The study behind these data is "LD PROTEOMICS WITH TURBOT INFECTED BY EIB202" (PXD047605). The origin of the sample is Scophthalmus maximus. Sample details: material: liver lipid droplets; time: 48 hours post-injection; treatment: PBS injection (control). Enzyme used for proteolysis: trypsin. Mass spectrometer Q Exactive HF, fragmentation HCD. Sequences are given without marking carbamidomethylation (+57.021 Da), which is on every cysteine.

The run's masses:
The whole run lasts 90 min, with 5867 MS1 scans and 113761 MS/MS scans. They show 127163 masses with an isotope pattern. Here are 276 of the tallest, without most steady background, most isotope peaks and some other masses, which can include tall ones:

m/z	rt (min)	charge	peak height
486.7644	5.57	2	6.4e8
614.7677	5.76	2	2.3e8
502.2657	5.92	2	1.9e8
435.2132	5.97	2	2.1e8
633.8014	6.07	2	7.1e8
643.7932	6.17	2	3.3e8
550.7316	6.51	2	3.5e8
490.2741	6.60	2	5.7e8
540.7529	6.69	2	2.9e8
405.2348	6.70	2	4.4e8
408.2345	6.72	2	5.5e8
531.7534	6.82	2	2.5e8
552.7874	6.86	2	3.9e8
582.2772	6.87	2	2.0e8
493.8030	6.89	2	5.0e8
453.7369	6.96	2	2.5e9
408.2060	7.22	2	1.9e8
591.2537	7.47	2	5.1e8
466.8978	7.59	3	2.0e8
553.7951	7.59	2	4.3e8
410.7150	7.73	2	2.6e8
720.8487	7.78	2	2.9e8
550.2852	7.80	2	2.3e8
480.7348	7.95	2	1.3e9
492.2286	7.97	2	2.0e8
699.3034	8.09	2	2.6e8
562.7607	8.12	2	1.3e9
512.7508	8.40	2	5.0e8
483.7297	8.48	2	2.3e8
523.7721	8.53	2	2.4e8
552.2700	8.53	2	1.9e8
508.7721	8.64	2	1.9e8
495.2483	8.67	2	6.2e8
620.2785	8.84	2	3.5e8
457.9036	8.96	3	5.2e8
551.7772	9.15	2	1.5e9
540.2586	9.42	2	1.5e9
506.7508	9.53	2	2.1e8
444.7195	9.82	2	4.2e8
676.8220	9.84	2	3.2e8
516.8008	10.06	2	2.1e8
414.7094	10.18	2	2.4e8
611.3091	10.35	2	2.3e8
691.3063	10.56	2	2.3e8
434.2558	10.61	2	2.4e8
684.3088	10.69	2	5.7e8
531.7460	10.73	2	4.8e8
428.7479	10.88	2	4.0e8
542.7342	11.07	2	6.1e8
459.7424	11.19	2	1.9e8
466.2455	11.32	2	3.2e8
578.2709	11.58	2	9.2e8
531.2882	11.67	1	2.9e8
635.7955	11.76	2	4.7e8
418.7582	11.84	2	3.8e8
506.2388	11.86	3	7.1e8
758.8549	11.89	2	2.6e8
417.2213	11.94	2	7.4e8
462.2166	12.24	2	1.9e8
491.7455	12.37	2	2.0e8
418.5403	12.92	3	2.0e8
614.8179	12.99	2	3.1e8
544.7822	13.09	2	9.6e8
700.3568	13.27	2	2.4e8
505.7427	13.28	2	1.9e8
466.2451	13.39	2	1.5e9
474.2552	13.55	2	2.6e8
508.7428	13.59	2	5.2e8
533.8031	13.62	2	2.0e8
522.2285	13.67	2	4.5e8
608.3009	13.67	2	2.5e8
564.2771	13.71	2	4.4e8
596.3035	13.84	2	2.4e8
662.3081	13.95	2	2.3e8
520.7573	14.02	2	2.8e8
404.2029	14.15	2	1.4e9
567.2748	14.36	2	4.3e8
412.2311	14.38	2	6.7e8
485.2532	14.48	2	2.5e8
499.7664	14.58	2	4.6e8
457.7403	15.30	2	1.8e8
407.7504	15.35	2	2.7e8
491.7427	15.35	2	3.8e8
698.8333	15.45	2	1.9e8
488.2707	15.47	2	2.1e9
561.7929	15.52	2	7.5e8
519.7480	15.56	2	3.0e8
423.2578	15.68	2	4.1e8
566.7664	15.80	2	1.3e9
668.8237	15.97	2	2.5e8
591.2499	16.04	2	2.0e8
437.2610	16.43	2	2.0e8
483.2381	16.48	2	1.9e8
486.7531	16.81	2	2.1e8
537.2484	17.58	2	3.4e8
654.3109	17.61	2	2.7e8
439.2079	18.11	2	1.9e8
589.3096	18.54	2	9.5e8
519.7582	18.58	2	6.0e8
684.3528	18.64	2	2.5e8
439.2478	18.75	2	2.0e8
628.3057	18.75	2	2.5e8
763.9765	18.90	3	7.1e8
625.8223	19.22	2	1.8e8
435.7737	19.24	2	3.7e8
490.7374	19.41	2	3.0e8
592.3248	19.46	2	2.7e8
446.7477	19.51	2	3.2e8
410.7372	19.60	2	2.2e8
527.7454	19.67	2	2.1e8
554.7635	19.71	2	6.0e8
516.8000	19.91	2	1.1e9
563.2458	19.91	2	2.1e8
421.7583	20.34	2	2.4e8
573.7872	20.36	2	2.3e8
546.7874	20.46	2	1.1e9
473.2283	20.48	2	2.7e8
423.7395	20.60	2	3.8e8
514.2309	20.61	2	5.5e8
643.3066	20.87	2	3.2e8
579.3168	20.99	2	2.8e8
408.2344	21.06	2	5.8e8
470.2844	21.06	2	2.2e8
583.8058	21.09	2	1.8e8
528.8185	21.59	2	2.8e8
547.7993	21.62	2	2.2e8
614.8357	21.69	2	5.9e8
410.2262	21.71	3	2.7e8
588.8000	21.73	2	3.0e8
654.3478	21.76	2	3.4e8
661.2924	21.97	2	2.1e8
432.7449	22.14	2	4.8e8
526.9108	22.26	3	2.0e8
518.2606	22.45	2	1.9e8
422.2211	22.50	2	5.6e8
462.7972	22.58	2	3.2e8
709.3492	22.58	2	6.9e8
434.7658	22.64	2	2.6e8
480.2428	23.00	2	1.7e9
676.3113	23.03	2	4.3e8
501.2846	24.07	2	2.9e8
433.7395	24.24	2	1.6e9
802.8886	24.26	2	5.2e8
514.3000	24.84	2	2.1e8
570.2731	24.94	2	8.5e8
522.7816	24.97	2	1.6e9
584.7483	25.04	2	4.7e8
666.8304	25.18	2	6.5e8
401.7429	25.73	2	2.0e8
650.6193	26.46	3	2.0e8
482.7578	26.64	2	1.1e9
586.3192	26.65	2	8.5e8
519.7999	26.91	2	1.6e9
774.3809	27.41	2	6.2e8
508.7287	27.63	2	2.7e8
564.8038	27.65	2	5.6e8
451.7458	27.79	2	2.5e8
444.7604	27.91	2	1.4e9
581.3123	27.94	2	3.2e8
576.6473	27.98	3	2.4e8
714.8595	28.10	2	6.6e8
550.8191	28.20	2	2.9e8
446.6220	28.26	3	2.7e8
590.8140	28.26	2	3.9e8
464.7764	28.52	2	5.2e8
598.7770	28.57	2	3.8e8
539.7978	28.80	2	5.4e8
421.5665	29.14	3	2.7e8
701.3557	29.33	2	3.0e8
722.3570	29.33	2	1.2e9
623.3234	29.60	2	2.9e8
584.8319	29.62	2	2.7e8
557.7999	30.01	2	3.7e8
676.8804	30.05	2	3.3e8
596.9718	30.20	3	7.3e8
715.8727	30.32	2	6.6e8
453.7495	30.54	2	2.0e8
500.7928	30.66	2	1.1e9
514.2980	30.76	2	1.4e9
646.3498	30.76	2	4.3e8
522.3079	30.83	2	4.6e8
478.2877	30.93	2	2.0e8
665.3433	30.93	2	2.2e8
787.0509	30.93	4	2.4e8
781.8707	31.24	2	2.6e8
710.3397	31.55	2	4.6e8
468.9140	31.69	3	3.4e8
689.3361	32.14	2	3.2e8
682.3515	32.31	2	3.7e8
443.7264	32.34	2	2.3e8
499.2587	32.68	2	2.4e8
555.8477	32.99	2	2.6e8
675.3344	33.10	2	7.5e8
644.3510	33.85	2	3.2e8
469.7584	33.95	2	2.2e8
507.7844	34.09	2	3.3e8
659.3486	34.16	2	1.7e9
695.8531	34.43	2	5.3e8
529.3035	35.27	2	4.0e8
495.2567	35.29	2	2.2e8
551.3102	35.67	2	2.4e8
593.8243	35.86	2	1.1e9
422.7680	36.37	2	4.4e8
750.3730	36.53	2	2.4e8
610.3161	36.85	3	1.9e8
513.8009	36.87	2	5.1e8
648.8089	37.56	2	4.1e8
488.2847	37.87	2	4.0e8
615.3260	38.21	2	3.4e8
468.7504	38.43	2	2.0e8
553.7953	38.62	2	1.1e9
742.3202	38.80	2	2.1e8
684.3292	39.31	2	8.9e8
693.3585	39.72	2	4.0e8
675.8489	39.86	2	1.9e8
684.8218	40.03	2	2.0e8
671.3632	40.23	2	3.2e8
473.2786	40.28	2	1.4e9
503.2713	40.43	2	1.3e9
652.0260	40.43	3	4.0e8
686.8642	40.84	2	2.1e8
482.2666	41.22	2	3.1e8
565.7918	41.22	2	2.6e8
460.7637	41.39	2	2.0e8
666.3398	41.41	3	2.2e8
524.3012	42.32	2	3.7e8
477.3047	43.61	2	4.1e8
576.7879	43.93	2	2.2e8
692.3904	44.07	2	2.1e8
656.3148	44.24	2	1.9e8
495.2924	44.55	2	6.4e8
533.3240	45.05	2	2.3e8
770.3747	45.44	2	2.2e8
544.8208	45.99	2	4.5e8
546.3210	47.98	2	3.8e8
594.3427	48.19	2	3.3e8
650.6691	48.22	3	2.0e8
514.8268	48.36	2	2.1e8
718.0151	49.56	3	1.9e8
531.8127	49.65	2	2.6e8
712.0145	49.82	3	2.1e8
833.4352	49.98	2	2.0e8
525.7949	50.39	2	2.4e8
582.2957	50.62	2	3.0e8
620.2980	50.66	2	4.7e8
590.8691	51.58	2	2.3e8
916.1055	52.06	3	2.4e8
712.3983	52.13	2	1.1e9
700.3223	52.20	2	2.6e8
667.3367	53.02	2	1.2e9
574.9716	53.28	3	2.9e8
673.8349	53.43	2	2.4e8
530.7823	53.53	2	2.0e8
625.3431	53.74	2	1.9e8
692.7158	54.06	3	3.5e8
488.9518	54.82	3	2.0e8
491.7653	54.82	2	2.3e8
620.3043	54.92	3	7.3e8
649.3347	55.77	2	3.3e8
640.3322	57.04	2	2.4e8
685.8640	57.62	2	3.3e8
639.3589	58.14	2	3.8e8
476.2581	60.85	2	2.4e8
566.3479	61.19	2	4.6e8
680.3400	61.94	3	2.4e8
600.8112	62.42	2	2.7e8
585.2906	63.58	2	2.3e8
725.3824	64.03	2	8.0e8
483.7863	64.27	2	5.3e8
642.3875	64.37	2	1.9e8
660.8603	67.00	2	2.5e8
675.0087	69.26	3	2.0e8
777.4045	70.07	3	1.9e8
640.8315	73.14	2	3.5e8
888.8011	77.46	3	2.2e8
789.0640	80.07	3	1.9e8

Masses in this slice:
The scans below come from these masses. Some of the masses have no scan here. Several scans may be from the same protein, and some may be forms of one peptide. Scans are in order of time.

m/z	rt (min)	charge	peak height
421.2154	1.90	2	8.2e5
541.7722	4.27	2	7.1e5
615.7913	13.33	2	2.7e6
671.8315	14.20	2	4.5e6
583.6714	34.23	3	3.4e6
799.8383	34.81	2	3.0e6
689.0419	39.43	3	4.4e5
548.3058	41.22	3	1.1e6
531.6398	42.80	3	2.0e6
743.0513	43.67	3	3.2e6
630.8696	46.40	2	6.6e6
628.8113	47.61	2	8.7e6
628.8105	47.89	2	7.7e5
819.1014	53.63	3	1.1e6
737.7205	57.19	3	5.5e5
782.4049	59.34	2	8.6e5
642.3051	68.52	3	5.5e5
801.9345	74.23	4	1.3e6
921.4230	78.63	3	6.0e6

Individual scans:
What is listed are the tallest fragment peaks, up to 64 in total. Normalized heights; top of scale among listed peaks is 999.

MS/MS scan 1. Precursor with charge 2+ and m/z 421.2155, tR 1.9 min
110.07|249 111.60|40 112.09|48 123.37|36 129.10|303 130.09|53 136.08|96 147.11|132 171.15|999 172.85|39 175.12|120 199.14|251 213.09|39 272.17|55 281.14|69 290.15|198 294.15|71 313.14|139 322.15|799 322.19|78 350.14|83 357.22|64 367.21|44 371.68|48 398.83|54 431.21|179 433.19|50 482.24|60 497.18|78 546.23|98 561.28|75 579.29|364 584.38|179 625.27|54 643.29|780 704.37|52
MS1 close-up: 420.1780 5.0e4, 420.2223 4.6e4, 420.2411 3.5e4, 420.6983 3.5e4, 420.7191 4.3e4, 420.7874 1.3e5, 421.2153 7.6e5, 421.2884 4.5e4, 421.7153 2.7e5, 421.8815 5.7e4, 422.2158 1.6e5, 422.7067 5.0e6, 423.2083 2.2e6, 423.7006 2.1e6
Assignments:
a2	171.15
y5^2+	322.15
y5	643.29
y5-CH4SO	579.29
y1-H2O	129.10
b2	199.14
imm H	110.07
y5-CH4SO^2+	290.15
y3	431.21
y5-H2O^2+	313.14
y1	147.11
y4	546.23
internal PDH	350.14
internal PDHM[Oxidation]	497.18
y2	294.15
y4-CH4SO	482.24
y5-H2O	625.27
y1-NH3	130.09
y6^2+	371.68
y3-CH4SO	367.21
internal PD	213.09
Putative peptide: VVPDHM[Oxidation]K 0.99
Source protein: Arsenite methyltransferase (zgc:153372, A0A2U9B5N3)

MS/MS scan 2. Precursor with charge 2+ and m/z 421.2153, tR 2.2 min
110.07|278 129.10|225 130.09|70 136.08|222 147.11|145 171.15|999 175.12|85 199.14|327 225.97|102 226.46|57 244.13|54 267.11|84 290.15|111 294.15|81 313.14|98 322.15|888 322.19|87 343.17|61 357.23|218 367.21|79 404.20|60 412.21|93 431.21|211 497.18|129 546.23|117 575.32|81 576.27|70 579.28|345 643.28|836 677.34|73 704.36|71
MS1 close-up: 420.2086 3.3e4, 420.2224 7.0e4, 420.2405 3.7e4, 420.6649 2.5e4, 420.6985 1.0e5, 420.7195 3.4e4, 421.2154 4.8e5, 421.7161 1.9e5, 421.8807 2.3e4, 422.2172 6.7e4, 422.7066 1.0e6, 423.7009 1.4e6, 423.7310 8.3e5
The same precursor as scan 1 and at about the same time. Recurring here: that scan's b2, y1, y2, y3, y4, y5 and y5^2+.
Assignments:
a2	171.15
y5^2+	322.15
y5	643.28
b2	199.14
imm H	110.07
y1-H2O	129.10
y3	431.21
y1	147.11
internal PDHM[Oxidation]	497.18
y4	546.23
y5-CH4SO^2+	290.15
y5-H2O^2+	313.14
precursor-H2O^2+	412.21
y2	294.15
y3-CH4SO	367.21
y1-NH3	130.09
Putative peptide: VVPDHM[Oxidation]K 0.99
Source protein: Arsenite methyltransferase (zgc:153372, A0A2U9B5N3)

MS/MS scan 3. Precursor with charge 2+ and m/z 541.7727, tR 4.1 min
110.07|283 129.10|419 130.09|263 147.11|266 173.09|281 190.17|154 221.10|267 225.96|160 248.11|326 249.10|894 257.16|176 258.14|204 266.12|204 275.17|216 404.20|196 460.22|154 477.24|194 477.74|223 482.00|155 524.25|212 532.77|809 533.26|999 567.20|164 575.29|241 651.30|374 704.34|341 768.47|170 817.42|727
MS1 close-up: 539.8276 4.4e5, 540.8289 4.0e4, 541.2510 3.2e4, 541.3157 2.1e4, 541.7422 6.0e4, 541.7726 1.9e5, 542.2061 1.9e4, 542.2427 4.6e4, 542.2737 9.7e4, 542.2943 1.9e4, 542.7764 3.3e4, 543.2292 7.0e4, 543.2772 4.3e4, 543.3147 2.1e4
Assignments:
precursor-NH3^2+	533.26
b2-NH3	249.10
precursor-H2O^2+	532.77
y6	817.42
y1-H2O	129.10
y5	704.34
b2-H2O	248.11
imm H	110.07
y1	147.11
y1-NH3	130.09
y4	575.29
y7^2+	477.74
y2	275.17
y2-NH3	258.14
b2	266.12
y2-H2O	257.16
Putative peptide: QHIEYHQK 0.98
Source protein: Arsenite methyltransferase (zgc:153372, A0A2U9B5N3)

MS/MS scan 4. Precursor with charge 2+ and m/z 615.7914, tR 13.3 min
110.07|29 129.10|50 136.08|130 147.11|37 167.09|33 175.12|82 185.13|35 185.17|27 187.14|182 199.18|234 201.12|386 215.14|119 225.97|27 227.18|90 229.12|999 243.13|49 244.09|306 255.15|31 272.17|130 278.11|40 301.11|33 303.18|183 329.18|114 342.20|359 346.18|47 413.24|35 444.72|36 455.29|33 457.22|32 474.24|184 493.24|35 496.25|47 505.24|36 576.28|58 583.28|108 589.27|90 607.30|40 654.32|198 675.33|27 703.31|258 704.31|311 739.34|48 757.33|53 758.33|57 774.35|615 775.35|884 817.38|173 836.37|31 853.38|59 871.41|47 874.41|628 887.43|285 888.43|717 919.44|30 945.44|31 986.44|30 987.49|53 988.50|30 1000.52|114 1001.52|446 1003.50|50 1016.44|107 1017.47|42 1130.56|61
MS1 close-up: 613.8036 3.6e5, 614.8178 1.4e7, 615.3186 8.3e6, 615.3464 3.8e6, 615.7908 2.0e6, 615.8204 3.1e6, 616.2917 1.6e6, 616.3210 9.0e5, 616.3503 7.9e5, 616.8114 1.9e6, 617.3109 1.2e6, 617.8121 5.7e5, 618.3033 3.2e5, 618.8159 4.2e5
Assignments:
y8	874.41
b3	244.09
y6	654.32
y7	817.38
imm Y	136.08
y5	583.28
y1	175.12
y9	987.49
y4	496.25
Putative peptide: AGDIGYASGTYR 0.99
Source protein: Arsenite methyltransferase (zgc:153372, A0A2U9B5N3)
Likely interfering peptide: VEIIANDQGNR/2 at m/z 614.82, with b2 229.12, b3 342.20, y3 346.18, b4 455.29, y4 474.24, y5 589.27, y6 703.31, y7 774.35, y8 887.43, y9 1000.52

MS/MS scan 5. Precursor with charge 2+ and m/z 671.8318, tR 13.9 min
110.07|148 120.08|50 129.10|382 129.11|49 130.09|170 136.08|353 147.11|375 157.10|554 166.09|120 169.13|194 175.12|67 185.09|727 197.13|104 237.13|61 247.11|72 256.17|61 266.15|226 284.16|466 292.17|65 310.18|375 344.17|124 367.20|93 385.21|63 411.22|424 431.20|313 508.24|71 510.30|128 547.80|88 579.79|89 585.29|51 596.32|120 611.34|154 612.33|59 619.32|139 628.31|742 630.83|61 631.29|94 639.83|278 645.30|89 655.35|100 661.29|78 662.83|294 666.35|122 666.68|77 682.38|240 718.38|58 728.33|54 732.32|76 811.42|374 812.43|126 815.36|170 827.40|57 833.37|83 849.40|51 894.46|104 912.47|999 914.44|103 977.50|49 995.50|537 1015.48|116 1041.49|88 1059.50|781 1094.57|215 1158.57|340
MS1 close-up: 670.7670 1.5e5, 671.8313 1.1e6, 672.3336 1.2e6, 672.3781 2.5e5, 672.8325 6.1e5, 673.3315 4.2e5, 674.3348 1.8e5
Assignments:
y8	912.47
y9	1059.50
y11^2+	628.31
b2	185.09
a2	157.10
y9-CH4SO	995.50
b3	284.16
y3	411.22
y1-H2O	129.10
y2	310.18
y1	147.11
y7	811.42
imm Y	136.08
y10	1158.57
b4	431.20
precursor-H2O^2+	662.83
precursor-CH4SO^2+	639.83
y6	682.38
b3-H2O	266.15
y10-CH4SO	1094.57
internal PV-CO	169.13
b8-H2O	815.36
y1-NH3	130.09
y5	611.34
y11-H2O^2+	619.32
y4	510.30
internal PVM[Oxidation]	344.17
y11-CH4SO^2+	596.32
b10-H2O	1015.48
y8-H2O	894.46
internal PV	197.13
b4-CH4SO	367.20
y10^2+	579.79
y9-H2O	1041.49
b8	833.37
b6	661.29
b7	732.32
internal VM[Oxidation]	247.11
y2-H2O	292.17
a3	256.17
Putative peptide: SPVM[Oxidation]TEATVTYK 0.99
Source protein: Arsenite methyltransferase (zgc:153372, A0A2U9B5N3)

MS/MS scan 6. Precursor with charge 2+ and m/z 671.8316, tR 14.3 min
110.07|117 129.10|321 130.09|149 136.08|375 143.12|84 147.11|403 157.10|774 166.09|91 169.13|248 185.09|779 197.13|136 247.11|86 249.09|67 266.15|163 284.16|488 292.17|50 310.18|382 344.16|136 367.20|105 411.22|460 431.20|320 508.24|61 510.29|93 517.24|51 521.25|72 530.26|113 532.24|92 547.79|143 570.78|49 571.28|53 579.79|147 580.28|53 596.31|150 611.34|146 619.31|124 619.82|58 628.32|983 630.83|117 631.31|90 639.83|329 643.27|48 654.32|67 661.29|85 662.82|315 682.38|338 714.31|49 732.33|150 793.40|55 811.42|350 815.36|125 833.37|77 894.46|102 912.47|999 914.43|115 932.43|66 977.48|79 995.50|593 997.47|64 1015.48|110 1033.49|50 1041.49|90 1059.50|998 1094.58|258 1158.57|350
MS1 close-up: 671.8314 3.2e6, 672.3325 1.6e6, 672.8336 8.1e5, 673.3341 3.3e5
The same precursor as scan 5 and at about the same time. The peaks in common include scan 5's y5, y6, y7, y8, y9, y10, y10^2+ and y11^2+.
Assignments:
y8	912.47
y9	1059.50
y11^2+	628.32
b2	185.09
a2	157.10
y9-CH4SO	995.50
b3	284.16
y3	411.22
y1	147.11
y2	310.18
imm Y	136.08
y10	1158.57
y7	811.42
y6	682.38
precursor-CH4SO^2+	639.83
y1-H2O	129.10
b4	431.20
precursor-H2O^2+	662.82
y10-CH4SO	1094.58
internal PV-CO	169.13
b3-H2O	266.15
b7	732.33
y11-CH4SO^2+	596.31
y1-NH3	130.09
y10^2+	579.79
y5	611.34
internal PV	197.13
internal PVM[Oxidation]	344.16
b8-H2O	815.36
y11-H2O^2+	619.31
b9-H2O	914.43
y9^2+	530.26
b10-H2O	1015.48
b4-CH4SO	367.20
y8-H2O	894.46
y4	510.29
y9-H2O	1041.49
internal VM[Oxidation]	247.11
b6	661.29
b8	833.37
y9-H2O^2+	521.25
internal M[Oxidation]T	249.09
y7-H2O	793.40
y10-H2O^2+ 13C	571.28
b10	1033.49
y2-H2O	292.17
y10-H2O^2+	570.78
b7-H2O	714.31
b6-H2O	643.27
Putative peptide: SPVM[Oxidation]TEATVTYK 0.99
Source protein: Arsenite methyltransferase (zgc:153372, A0A2U9B5N3)

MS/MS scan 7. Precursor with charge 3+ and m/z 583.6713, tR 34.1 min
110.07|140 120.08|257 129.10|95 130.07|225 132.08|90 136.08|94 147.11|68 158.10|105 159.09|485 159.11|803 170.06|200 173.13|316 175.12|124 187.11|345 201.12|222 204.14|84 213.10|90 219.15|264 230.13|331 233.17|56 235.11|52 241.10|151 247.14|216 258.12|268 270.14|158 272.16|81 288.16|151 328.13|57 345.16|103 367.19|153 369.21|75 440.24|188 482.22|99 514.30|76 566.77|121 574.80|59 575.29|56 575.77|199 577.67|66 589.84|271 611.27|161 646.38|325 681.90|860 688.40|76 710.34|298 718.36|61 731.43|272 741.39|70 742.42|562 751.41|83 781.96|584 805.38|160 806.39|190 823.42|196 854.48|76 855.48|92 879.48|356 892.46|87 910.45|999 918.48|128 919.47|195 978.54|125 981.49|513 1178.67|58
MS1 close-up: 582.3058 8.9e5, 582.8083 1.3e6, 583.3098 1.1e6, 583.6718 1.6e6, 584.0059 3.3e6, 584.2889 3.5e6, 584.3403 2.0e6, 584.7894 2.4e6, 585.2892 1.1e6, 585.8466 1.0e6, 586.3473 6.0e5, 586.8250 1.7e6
Assignments:
y12^2+	681.90
a2	159.11
y14^2+	781.96
y6	742.42
y7	879.48
b2	187.11
y11^2+	646.38
internal VT-CO	173.13
y13^2+	731.43
y10^2+	589.84
internal VT	201.12
y7^2+	440.24
b3-H2O	270.14
b3	288.16
imm H	110.07
y8	978.54
y1	175.12
internal TVA	272.16
b4-H2O	369.21
precursor-H2O^3+	577.67
y10	1178.67
Putative peptide: SVTVALSLVHPEVNKR 0.99
Source protein: Arsenite methyltransferase (zgc:153372, A0A2U9B5N3)
Likely interfering peptide: WASLVEDYGK/2 at m/z 584.29, with y1 147.11, y2 204.14, b2 258.12, b3 345.16, y4 482.22, y5 611.27, y6 710.34, y7 823.42, y8 910.45, y9 981.49

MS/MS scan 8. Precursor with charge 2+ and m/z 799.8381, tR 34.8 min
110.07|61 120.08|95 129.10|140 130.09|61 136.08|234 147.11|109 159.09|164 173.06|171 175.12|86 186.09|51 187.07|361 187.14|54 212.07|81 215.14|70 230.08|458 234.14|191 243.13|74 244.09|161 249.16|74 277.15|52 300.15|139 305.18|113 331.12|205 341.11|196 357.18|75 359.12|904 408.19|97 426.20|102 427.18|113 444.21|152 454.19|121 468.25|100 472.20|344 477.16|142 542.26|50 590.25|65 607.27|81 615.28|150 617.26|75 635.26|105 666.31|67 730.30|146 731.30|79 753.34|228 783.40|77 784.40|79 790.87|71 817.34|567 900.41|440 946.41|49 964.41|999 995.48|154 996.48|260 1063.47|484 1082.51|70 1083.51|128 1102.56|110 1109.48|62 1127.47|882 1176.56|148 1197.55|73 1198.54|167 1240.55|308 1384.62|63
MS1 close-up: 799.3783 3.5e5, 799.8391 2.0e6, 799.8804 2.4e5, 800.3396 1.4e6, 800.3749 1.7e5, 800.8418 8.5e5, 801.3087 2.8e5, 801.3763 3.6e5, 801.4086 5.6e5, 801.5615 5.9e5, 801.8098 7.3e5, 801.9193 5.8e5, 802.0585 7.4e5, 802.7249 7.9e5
Assignments:
y8	964.41
b4	359.12
y9	1127.47
y7	817.34
y9-CH4SO	1063.47
b3	230.08
y8-CH4SO	900.41
internal GE	187.07
b5	472.20
y10	1240.55
imm Y	136.08
y7-CH4SO	753.34
a4	331.12
b4-H2O	341.11
y2	234.14
b2	173.06
internal GGE	244.09
a5	444.21
y5	615.28
y10-CH4SO	1176.56
y6	730.30
y1-H2O	129.10
internal GEL	300.15
b5-H2O	454.19
y3	305.18
y1	147.11
b6	635.26
y4	468.25
imm F	120.08
a6	607.27
b3-H2O	212.07
b6-H2O	617.26
internal GGEL	357.18
internal LY-CO	249.16
internal EL	243.13
internal EL-CO	215.14
y6-CH4SO	666.31
y1-NH3	130.09
internal LY	277.15
y8-H2O	946.41
Putative peptide: DGGELYFSDM[Oxidation]YASK 0.99
Source protein: Arsenite methyltransferase (zgc:153372, A0A2U9B5N3)

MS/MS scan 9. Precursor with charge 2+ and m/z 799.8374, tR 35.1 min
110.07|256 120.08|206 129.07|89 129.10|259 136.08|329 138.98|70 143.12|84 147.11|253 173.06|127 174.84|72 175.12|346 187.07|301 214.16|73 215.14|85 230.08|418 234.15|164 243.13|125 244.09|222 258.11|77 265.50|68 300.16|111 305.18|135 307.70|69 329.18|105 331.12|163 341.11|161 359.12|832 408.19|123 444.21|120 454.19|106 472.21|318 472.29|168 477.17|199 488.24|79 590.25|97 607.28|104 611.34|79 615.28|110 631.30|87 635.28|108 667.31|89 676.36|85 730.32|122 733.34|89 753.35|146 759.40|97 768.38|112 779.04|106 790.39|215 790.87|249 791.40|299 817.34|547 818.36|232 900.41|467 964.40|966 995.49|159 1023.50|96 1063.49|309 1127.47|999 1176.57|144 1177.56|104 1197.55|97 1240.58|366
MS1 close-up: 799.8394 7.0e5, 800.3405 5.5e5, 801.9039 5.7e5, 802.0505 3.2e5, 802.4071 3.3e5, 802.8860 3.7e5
Same precursor as scan 8 and at about the same time. The peaks in common include that scan's y2, y3, y5, y6, y7, y8, y9 and y10.
Assignments:
y9	1127.47
y8	964.40
b4	359.12
y7	817.34
y8-CH4SO	900.41
b3	230.08
y10	1240.58
imm Y	136.08
b5	472.21
internal GE	187.07
y1-H2O	129.10
y1	147.11
internal GGE	244.09
imm F	120.08
y2	234.15
b4-H2O	341.11
y7-CH4SO	753.35
y3	305.18
b2	173.06
internal EL	243.13
y6	730.32
a5	444.21
internal GEL	300.16
y5	615.28
b6	635.28
b5-H2O	454.19
a6	607.28
internal EL-CO	215.14
Putative peptide: DGGELYFSDM[Oxidation]YASK 0.99
Source protein: Arsenite methyltransferase (zgc:153372, A0A2U9B5N3)

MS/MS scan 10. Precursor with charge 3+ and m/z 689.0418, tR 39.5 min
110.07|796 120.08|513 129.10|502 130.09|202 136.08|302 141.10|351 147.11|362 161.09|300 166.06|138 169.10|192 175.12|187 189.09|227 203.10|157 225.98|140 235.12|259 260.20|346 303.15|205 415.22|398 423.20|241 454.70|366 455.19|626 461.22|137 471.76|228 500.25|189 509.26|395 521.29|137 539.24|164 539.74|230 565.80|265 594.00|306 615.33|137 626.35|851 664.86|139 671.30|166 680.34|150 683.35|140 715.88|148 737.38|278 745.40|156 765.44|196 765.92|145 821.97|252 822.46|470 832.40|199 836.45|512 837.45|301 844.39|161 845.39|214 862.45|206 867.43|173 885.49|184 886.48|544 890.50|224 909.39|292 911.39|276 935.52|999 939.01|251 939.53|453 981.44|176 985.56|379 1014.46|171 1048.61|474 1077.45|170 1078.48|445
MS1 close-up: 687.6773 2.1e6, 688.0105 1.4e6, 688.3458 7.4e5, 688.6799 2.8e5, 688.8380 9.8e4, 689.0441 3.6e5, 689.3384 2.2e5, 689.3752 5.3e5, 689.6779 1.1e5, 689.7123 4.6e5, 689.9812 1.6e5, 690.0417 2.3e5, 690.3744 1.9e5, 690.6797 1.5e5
Assignments:
y8	935.52
imm H	110.07
imm F	120.08
y7	836.45
y1-H2O	129.10
y9	1048.61
b10^2+	509.26
y1	147.11
y2	260.20
y16^3+	594.00
a2	161.09
y6	737.38
b11^2+	565.80
internal PH	235.12
y15^2+	821.97
y17^2+	939.01
b4	423.20
b2	189.09
y16^2+	890.50
b9-H2O	862.45
y1-NH3	130.09
b10-H2O^2+	500.25
y13^2+	715.88
precursor-NH3^3+	683.35
b13^2+	664.86
b12^2+	615.33
Putative peptide: STPHLVSASHIVVFNSELK 0.99
Source protein: Arsenite methyltransferase (zgc:153372, A0A2U9B5N3)

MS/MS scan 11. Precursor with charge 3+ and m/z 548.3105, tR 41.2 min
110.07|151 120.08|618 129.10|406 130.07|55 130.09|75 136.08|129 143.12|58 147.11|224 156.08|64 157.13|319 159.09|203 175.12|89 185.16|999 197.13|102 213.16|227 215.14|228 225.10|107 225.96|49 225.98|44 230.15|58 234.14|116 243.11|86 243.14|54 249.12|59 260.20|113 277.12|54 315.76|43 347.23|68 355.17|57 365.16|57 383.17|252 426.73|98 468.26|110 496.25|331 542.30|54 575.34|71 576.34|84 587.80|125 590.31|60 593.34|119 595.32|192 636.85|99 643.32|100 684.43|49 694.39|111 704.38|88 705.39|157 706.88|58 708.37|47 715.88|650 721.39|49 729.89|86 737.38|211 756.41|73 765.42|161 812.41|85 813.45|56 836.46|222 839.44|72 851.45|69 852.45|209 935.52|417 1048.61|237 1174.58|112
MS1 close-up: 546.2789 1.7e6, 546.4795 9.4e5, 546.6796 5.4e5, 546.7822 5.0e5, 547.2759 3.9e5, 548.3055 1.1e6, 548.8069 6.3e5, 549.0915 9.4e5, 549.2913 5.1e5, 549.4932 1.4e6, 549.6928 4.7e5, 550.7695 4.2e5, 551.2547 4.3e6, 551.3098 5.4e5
Compared with scan 10, the neutral mass is about 422.19 Da lighter. Shared peaks include scan 10's y1, y2, y6, y7, y8, y9 and y13^2+.
Assignments:
a2	185.16
y13^2+	715.88
imm F	120.08
y8	935.52
y1-H2O	129.10
internal SASH	383.17
y9	1048.61
internal EL-CO	215.14
b2	213.16
y1	147.11
y7	836.46
y6	737.38
b6	595.32
y14^2+	765.42
imm H	110.07
y10^2+	593.34
y2	260.20
y8^2+	468.26
internal SH	225.10
y11^2+	636.85
y1-NH3	130.09
y14-H2O^2+	756.41
y5	590.31
y13-H2O^2+	706.88
internal EL	243.14
Putative peptide: LVSASHIVVFNSELK 0.99
Source protein: Arsenite methyltransferase (zgc:153372, A0A2U9B5N3)

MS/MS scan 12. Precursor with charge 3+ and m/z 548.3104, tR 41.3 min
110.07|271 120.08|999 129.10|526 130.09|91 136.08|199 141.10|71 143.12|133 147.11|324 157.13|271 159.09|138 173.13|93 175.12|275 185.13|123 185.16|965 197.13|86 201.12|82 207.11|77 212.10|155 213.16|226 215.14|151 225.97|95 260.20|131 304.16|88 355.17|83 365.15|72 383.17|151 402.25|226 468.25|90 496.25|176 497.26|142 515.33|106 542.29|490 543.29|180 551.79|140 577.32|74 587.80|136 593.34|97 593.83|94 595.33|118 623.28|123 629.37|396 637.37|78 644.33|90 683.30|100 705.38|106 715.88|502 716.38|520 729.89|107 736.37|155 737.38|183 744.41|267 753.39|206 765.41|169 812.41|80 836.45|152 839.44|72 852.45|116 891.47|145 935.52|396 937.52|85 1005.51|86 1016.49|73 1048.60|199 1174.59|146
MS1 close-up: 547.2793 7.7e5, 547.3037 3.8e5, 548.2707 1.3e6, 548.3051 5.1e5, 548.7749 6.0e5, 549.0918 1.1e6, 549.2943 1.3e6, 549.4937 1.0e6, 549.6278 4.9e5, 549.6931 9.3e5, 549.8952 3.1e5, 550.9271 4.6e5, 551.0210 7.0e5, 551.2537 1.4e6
Same precursor as scan 11 and at about the same time. Shared peaks include scan 11's y2, y6, y7, y8, y9, y10^2+, y13^2+ and y14^2+.
Assignments:
imm F	120.08
a2	185.16
y1-H2O	129.10
y13^2+ 13C	716.38
y13^2+	715.88
y8	935.52
y1	147.11
imm H	110.07
b2	213.16
y9	1048.60
y6	737.38
y14^2+	765.41
y7	836.45
internal SASH	383.17
y2	260.20
b6	595.33
y10^2+	593.34
y1-NH3	130.09
b6-H2O	577.32
Putative peptide: LVSASHIVVFNSELK 0.99
Source protein: Arsenite methyltransferase (zgc:153372, A0A2U9B5N3)

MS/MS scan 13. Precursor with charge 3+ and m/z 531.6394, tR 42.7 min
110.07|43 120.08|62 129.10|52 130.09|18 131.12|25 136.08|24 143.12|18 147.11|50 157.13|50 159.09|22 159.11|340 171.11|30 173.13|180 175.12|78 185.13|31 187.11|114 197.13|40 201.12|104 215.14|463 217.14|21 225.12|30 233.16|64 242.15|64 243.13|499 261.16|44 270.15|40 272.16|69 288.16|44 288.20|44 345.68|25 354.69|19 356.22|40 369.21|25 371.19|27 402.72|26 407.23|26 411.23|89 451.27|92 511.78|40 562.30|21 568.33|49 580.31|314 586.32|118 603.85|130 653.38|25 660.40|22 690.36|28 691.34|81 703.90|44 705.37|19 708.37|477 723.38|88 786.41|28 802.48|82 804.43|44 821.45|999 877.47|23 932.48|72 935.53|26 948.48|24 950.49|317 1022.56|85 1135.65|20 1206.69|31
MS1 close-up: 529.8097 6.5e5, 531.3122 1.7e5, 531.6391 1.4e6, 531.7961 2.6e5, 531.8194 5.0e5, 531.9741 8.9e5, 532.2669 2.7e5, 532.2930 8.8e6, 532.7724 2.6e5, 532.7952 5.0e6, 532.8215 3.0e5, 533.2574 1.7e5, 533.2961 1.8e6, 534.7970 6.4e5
Against scan 7, the neutral mass is about 156.10 Da lighter. Recurring here: scan 7's b2 and b3. Shifted by that mass, divided by the ion's charge: that scan's y6 to 586.32 (y5 here), y7 to 723.38 (y6 here), y10 to 1022.56 (y9 here), y10^2+ to 511.78 (y9^2+ here), y11^2+ to 568.33 (y10^2+ here).
Assignments:
a2	159.11
y11^2+	603.85
y5	586.32
b2	187.11
y6	723.38
y9	1022.56
internal TVA	272.16
y1-H2O	129.10
y1	147.11
y10^2+	568.33
y13^2+	703.90
y2	261.16
b3	288.16
imm H	110.07
b3-H2O	270.15
y9^2+	511.78
y8	935.53
b4-H2O	369.21
y12^2+	653.38
y10	1135.65
y6-H2O	705.37
y1-NH3	130.09
Putative peptide: SVTVALSLVHPEVNK 0.99
Source protein: Arsenite methyltransferase (zgc:153372, A0A2U9B5N3)
Likely interfering peptide: LELQEYLR/2 at m/z 532.29, with y1 175.12, b2 243.13, y2 288.20, b3 356.22, y3 451.27, y4 580.31, y5 708.37, y6 821.45, y7 950.49

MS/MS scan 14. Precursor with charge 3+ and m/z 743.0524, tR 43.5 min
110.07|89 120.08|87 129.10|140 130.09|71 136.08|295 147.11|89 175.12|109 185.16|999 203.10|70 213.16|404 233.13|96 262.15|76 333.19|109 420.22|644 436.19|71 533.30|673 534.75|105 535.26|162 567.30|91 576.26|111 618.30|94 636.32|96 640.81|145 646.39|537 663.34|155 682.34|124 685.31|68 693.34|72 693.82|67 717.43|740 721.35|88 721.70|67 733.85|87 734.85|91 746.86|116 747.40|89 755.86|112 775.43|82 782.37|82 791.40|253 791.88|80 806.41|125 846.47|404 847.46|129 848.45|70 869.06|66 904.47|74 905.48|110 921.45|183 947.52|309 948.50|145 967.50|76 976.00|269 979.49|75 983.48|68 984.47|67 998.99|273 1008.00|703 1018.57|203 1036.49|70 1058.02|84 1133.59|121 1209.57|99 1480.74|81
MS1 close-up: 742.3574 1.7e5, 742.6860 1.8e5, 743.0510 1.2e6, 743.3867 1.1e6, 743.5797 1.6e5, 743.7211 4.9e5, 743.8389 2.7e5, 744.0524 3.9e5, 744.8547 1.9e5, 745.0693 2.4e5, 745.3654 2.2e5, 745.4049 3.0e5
Assignments:
a2	185.16
y7	717.43
y20^2+	1008.00
y5	533.30
y4	420.22
y6	646.39
b2	213.16
y8	846.47
y9	947.52
y20-H2O^2+	998.99
y20-CH4SO^2+	976.00
b11	1018.57
b13^2+	640.81
b14-H2O^2+	682.34
b12	1133.59
b15-H2O^2+	746.86
b15^2+	755.86
b10	905.48
y3	333.19
y1	175.12
y11	1209.57
b12^2+	567.30
imm H	110.07
b8	747.40
b16-H2O^2+	782.37
y14	1480.74
y2	262.15
y19^2+	979.49
b18^2+	904.47
b9	848.45
b20^2+	983.48
Putative peptide: LVGPSGHVTGIDM[Oxidation]TEALISASR 0.99
Source protein: Arsenite methyltransferase (zgc:153372, A0A2U9B5N3)

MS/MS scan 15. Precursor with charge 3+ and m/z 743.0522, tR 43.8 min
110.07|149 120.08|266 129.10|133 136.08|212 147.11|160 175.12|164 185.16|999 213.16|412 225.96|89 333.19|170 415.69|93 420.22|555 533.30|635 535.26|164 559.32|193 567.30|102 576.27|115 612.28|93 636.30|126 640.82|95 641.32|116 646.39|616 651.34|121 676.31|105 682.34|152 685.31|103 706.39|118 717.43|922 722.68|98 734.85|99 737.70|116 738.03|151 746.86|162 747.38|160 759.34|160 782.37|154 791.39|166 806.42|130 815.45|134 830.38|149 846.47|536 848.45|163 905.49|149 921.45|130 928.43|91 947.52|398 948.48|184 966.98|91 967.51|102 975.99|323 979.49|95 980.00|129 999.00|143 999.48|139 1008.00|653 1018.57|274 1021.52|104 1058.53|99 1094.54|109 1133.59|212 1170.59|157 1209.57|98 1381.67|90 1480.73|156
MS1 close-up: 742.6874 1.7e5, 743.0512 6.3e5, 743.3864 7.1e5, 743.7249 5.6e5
The same precursor as scan 14 and at about the same time. The peaks in common include that scan's y6, y7, y8, y9, y11, y14, y19^2+ and y20^2+.
Assignments:
a2	185.16
y7	717.43
y20^2+	1008.00
y5	533.30
y6	646.39
y4	420.22
y8	846.47
b2	213.16
y9	947.52
y20-CH4SO^2+	975.99
b11	1018.57
b12	1133.59
y3	333.19
b16^2+	791.39
y1	175.12
b9	848.45
b15-H2O^2+	746.86
y14	1480.73
b16-H2O^2+	782.37
b14-H2O^2+	682.34
imm H	110.07
b10	905.49
y20-H2O^2+	999.00
y20-NH3^2+	999.48
y19^2+ 13C	980.00
b13^2+ 13C	641.32
y10	1094.54
b12^2+	567.30
y11	1209.57
b13^2+	640.82
y19^2+	979.49
b14	1381.67
Putative peptide: LVGPSGHVTGIDM[Oxidation]TEALISASR 0.99
Source protein: Arsenite methyltransferase (zgc:153372, A0A2U9B5N3)

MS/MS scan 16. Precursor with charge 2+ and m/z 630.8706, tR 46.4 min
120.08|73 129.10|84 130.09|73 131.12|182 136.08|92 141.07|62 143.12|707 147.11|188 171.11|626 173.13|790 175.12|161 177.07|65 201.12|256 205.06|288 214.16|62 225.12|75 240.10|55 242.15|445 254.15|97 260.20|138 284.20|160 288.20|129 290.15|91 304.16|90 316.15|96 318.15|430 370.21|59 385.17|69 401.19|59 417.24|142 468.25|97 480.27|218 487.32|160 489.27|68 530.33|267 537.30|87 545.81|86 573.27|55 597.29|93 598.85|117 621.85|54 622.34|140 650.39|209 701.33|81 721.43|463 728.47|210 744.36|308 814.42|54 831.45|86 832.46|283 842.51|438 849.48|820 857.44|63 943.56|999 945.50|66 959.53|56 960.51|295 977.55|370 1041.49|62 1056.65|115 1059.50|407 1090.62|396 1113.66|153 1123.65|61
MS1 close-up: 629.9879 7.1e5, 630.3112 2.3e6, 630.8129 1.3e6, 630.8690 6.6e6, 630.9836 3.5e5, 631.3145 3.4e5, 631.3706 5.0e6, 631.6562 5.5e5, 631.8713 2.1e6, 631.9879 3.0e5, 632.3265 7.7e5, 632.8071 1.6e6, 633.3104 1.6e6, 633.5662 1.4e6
Assignments:
y7	849.48
a2	143.12
b2	171.11
y6	721.43
y9	1090.62
y8	977.55
y8-NH3	960.51
y7-NH3	832.46
y5	650.39
y1	147.11
y4	487.32
b3	284.20
y2	260.20
imm Y	136.08
y9-NH3^2+	537.30
y9^2+	545.81
y1-H2O	129.10
y1-NH3	130.09
y8^2+	489.27
internal LQQ	370.21
Putative peptide: AVLQQAYNILK 0.99
Source protein: Arsenite methyltransferase (zgc:153372, A0A2U9B5N3)

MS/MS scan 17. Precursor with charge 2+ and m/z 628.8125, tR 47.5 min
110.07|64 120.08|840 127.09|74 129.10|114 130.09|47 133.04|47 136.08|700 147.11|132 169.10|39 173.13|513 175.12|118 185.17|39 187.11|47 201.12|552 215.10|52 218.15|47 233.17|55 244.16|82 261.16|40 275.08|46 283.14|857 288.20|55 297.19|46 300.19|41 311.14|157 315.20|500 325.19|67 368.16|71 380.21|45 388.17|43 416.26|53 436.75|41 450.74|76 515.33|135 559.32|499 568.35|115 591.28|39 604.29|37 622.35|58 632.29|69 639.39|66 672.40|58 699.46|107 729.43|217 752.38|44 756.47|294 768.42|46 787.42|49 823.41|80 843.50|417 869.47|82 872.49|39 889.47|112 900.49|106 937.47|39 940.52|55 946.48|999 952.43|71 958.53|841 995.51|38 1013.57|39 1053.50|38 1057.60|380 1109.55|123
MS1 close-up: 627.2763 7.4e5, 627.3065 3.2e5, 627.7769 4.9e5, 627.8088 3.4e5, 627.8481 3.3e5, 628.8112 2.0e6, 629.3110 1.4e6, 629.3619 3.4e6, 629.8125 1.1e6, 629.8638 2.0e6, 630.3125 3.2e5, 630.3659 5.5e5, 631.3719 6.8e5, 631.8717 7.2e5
Assignments:
y9	946.48
a2	283.14
imm F	120.08
imm Y	136.08
y2-NH3	201.12
y3	315.20
y5	559.32
y7	729.43
b2	311.14
y1	147.11
y10	1109.55
y1-H2O	129.10
y8	889.47
b3	368.16
y6	672.40
y1-NH3	130.09
y2	218.15
imm C(cam)	133.04
internal GCG	275.08
y3-H2O	297.19
internal GCGL	388.17
internal PA	169.10
Putative peptide: FYGCGLPFPAK 0.99
Source protein: Arsenite methyltransferase (zgc:153372, A0A2U9B5N3)
Likely interfering peptide: SLVDSGALVQLR/2 at m/z 629.36, with y1 175.12, y2 288.20, b3 300.19, y3 416.26, y4 515.33, y6 699.46, y7 756.47, y8 843.50, y9 958.53, y10 1057.60

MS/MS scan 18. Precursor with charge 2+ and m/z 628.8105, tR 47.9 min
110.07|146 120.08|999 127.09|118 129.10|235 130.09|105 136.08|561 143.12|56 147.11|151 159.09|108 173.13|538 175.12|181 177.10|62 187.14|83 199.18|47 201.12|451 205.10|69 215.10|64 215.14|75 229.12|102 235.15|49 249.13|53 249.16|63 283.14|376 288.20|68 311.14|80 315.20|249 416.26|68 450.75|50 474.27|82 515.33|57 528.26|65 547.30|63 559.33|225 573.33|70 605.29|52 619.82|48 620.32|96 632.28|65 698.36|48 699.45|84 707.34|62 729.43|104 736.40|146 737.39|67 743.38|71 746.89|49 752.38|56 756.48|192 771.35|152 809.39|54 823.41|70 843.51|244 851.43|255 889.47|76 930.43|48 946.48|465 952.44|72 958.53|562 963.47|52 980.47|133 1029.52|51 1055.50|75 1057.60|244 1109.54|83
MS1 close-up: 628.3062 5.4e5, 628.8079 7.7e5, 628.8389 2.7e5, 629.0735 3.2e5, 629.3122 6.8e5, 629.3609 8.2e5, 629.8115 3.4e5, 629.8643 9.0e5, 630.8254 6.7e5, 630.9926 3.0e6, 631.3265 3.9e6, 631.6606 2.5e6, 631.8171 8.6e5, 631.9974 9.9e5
The same precursor as scan 17 and at about the same time. Shared peaks include scan 17's b2, y1, y3, y5, y7, y8, y9 and y10.
Assignments:
imm F	120.08
imm Y	136.08
y9	946.48
y2-NH3	201.12
a2	283.14
y3	315.20
y1-H2O	129.10
y5	559.33
y1	147.11
y1-NH3	130.09
y7	729.43
y10	1109.54
b2	311.14
y8	889.47
Putative peptide: FYGCGLPFPAK 0.99
Source protein: Arsenite methyltransferase (zgc:153372, A0A2U9B5N3)
Likely interfering peptide: SLVDSGALVQLR/2 at m/z 629.36, with y1 175.12, y2 288.20, y3 416.26, y4 515.33, y6 699.45, y7 756.48, y8 843.51, y9 958.53, y10 1057.60

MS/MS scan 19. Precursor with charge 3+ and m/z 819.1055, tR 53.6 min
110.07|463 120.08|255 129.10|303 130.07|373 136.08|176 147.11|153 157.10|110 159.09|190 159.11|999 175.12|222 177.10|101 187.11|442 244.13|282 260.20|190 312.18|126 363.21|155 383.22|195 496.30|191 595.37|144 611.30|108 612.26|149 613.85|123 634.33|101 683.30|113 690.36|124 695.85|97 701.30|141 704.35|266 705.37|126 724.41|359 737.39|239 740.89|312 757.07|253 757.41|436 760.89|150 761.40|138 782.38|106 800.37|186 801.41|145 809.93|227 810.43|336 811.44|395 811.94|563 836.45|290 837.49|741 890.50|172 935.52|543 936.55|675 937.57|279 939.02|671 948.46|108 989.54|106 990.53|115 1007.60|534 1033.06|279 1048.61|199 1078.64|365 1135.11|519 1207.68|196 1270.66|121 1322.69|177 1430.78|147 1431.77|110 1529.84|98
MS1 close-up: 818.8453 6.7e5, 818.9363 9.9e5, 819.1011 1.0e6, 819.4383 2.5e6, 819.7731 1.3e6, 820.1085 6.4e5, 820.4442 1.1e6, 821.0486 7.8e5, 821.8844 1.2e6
Compared with scan 10, the neutral mass is about 390.19 Da heavier. Recurring here: scan 10's y1, y2, y6, y7, y8, y9, y16^2+ and y17^2+. Shifted by that mass, divided by the ion's charge: scan 10's b10^2+ to 704.35 (b14^2+ here), b11^2+ to 760.89 (b15^2+ here), b12^2+ to 810.43 (b16^2+ here).
Assignments:
a2	159.11
y17^2+	939.02
y8	935.52
y21^2+	1135.11
imm H	110.07
b2	187.11
y21^3+ 13C	757.41
b16^2+	810.43
y1-H2O	129.10
y7	836.45
b3	244.13
y19^2+	1033.06
b14^2+	704.35
imm F	120.08
y21^3+	757.07
y6	737.39
y9	1048.61
y2	260.20
y16^2+	890.50
y1	147.11
b15^2+	760.89
y13	1430.78
b13	1270.66
b19^2+	990.53
internal VG	157.10
y18^2+	989.54
y14	1529.84
Putative peptide: SVGFSTPHLVSASHIVVFNSELK 0.99
Source protein: Arsenite methyltransferase (zgc:153372, A0A2U9B5N3)

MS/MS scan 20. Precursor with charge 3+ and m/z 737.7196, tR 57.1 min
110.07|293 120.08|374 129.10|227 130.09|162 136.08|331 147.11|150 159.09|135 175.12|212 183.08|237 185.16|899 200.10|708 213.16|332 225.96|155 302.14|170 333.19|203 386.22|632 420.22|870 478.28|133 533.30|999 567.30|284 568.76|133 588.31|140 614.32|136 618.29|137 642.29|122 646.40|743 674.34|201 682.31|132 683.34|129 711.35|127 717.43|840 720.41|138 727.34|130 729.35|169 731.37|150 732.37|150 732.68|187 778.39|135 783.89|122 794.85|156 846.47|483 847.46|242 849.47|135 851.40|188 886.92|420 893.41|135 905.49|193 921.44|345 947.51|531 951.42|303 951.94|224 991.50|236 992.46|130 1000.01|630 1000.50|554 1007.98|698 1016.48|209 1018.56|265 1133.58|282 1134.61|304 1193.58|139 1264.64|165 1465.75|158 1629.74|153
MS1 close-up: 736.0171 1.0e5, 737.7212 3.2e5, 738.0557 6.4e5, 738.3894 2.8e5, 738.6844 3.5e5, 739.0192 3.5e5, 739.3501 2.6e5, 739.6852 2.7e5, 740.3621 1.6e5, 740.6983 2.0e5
Against scan 15, this peptide measures about 16.00 Da lighter. The peaks in common include that scan's y1, y3, y4, y5, y6, y7, y8 and y9. Shifted by that mass, divided by the ion's charge: scan 15's y11 to 1193.58, y20^2+ to 1000.01.
Assignments:
y5	533.30
a2	185.16
y4	420.22
y7	717.43
y6	646.40
y20^2+	1000.01
y9	947.51
y8	846.47
b2	213.16
imm H	110.07
b12^2+	567.30
b12	1133.58
b11	1018.56
y20-NH3^2+	991.50
y1	175.12
y3	333.19
b14-H2O^2+	674.34
b10	905.49
b13	1264.64
y11	1193.58
b14^2+	683.34
Putative peptide: LVGPSGHVTGIDMTEALISASR 0.99
Source protein: Arsenite methyltransferase (zgc:153372, A0A2U9B5N3)

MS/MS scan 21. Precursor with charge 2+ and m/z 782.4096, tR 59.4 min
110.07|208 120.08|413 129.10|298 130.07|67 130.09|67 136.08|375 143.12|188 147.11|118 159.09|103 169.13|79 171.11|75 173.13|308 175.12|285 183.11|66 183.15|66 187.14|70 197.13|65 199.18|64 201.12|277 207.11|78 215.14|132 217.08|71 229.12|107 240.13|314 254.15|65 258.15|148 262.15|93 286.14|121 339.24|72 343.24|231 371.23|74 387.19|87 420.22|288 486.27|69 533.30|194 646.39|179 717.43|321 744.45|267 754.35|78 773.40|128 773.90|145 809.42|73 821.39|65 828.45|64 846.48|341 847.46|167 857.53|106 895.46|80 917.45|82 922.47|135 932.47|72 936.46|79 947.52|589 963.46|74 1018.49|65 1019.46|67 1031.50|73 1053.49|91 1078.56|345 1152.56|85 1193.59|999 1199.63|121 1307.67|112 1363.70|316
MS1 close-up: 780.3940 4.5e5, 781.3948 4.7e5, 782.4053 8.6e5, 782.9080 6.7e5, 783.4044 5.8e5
Against scan 20, this peptide measures about 647.33 Da lighter. Recurring here: scan 20's y1, y4, y5, y6, y7, y8, y9 and y11. Shifted by that mass: scan 20's b11 to 371.23 (b4 here).
Assignments:
y11	1193.59
y9	947.52
y10	1078.56
y8	846.48
y7	717.43
y13	1363.70
b3-H2O	240.13
a2	173.13
y4	420.22
y1	175.12
b2	201.12
a4	343.24
y5	533.30
internal GI-CO	143.12
y6	646.39
b3	258.15
precursor-NH3^2+	773.90
precursor-H2O^2+	773.40
internal GID	286.14
internal ID	229.12
y2	262.15
internal TGID	387.19
internal GI	171.11
b4	371.23
b10	1031.50
b5	486.27
b2-H2O	183.11
Putative peptide: VTGIDMTEALISASR 0.99
Source protein: Arsenite methyltransferase (zgc:153372, A0A2U9B5N3)

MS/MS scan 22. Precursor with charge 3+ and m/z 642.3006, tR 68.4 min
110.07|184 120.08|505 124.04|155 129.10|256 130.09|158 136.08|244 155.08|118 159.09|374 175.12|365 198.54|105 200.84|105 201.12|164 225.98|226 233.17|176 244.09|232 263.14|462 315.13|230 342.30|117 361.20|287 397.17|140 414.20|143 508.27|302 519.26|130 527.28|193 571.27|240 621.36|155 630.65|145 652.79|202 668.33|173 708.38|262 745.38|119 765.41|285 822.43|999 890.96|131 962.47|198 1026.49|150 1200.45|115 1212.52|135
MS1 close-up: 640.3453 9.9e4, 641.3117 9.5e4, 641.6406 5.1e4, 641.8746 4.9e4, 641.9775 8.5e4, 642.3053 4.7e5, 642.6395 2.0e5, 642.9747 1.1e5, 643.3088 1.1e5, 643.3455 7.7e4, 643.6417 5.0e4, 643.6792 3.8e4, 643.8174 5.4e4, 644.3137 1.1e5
Assignments:
y7	822.43
imm F	120.08
imm W	159.09
y1	175.12
y3	508.27
y2	361.20
y6	765.41
y5	708.38
b2	244.09
b3	315.13
b5	527.28
internal SL	201.12
y4	621.36
y9	1026.49
b4	414.20
b4-NH3	397.17
y11	1212.52
Putative peptide: QDAVLWGEGM[Oxidation]GGSLFWR 0.90
Source protein: Arsenite methyltransferase (zgc:153372, A0A2U9B5N3)

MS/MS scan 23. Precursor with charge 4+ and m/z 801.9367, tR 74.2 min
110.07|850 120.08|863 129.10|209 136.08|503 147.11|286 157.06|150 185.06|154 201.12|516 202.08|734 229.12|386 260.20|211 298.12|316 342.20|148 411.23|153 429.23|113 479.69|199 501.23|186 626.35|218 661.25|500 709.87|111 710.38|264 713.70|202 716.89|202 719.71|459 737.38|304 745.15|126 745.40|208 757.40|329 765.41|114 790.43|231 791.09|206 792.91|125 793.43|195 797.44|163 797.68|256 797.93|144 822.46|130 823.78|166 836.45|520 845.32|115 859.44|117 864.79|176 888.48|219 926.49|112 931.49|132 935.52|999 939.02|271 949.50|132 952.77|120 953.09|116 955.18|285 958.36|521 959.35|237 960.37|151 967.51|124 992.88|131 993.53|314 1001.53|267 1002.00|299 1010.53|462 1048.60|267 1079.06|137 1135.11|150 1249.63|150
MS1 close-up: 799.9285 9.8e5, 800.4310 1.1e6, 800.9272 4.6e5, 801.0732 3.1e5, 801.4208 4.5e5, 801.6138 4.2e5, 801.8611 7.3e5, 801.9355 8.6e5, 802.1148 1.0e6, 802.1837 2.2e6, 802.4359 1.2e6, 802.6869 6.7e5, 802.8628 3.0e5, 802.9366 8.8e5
Against scan 19, this peptide measures about 749.42 Da heavier. Shared peaks include scan 19's y1, y2, y6, y7, y8, y9, y17^2+ and y21^2+. Shifted by that mass, divided by the ion's charge: scan 19's b3 to 993.53 (b10 here), b14^2+ to 1079.06 (b21^2+ here).
Assignments:
y8	935.52
imm F	120.08
imm H	110.07
internal NS	202.08
y7	836.45
a2	201.12
b20^2+	1010.53
b21^3+	719.71
b2	229.12
b22^3+	757.40
b10	993.53
y6	737.38
y1	147.11
y27^3+	955.18
y17^2+	939.02
b20-H2O^2+	1001.53
y9	1048.60
precursor-NH3^4+	797.68
b23^3+	790.43
y25^3+	888.48
y17^3+	626.35
y2	260.20
y1-H2O	129.10
y24^3+	864.79
precursor-H2O^4+	797.44
b4-H2O	411.23
y21^2+	1135.11
b3	342.20
precursor-NH3^4+ 13C	797.93
b21^2+	1079.06
b18^2+	931.49
y28^3+	992.88
y14^2+	765.41
b4	429.23
Putative peptide: DLISLAHSVGFSTPHLVSASHIVVFNSELK 0.90
Source protein: Arsenite methyltransferase (zgc:153372, A0A2U9B5N3)

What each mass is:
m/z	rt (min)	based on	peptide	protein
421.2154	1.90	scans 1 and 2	VVPDHM[Oxidation]K	Arsenite methyltransferase (A0A2U9B5N3)
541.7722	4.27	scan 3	QHIEYHQK	Arsenite methyltransferase (A0A2U9B5N3)
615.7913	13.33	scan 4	AGDIGYASGTYR	Arsenite methyltransferase (A0A2U9B5N3)
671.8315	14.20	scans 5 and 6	SPVM[Oxidation]TEATVTYK	Arsenite methyltransferase (A0A2U9B5N3)
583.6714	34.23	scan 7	SVTVALSLVHPEVNKR	Arsenite methyltransferase (A0A2U9B5N3)
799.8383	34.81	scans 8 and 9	DGGELYFSDM[Oxidation]YASK	Arsenite methyltransferase (A0A2U9B5N3)
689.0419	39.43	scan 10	STPHLVSASHIVVFNSELK	Arsenite methyltransferase (A0A2U9B5N3)
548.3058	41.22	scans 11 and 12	LVSASHIVVFNSELK	Arsenite methyltransferase (A0A2U9B5N3)
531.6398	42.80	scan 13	SVTVALSLVHPEVNK	Arsenite methyltransferase (A0A2U9B5N3)
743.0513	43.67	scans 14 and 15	LVGPSGHVTGIDM[Oxidation]TEALISASR	Arsenite methyltransferase (A0A2U9B5N3)
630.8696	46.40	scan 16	AVLQQAYNILK	Arsenite methyltransferase (A0A2U9B5N3)
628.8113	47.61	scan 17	FYGCGLPFPAK	Arsenite methyltransferase (A0A2U9B5N3)
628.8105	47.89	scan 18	FYGCGLPFPAK	Arsenite methyltransferase (A0A2U9B5N3)
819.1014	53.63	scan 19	SVGFSTPHLVSASHIVVFNSELK	Arsenite methyltransferase (A0A2U9B5N3)
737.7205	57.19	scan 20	LVGPSGHVTGIDMTEALISASR	Arsenite methyltransferase (A0A2U9B5N3)
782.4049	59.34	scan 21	VTGIDMTEALISASR	Arsenite methyltransferase (A0A2U9B5N3)
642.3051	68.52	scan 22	QDAVLWGEGM[Oxidation]GGSLFWR	Arsenite methyltransferase (A0A2U9B5N3)
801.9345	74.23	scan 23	DLISLAHSVGFSTPHLVSASHIVVFNSELK	Arsenite methyltransferase (A0A2U9B5N3)
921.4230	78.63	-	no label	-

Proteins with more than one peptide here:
- Scans 1, 2, 3, 4, 5, 6, 7, 8, 9, 10, 11, 12, 13, 14, 15, 16, 17, 18, 19, 20, 21, 22 and 23: 16 peptides of Arsenite methyltransferase (zgc:153372, A0A2U9B5N3). These scans cover residues 42-68, 91-120, 166-244, 247-258 and 265-276 of its 361 residues.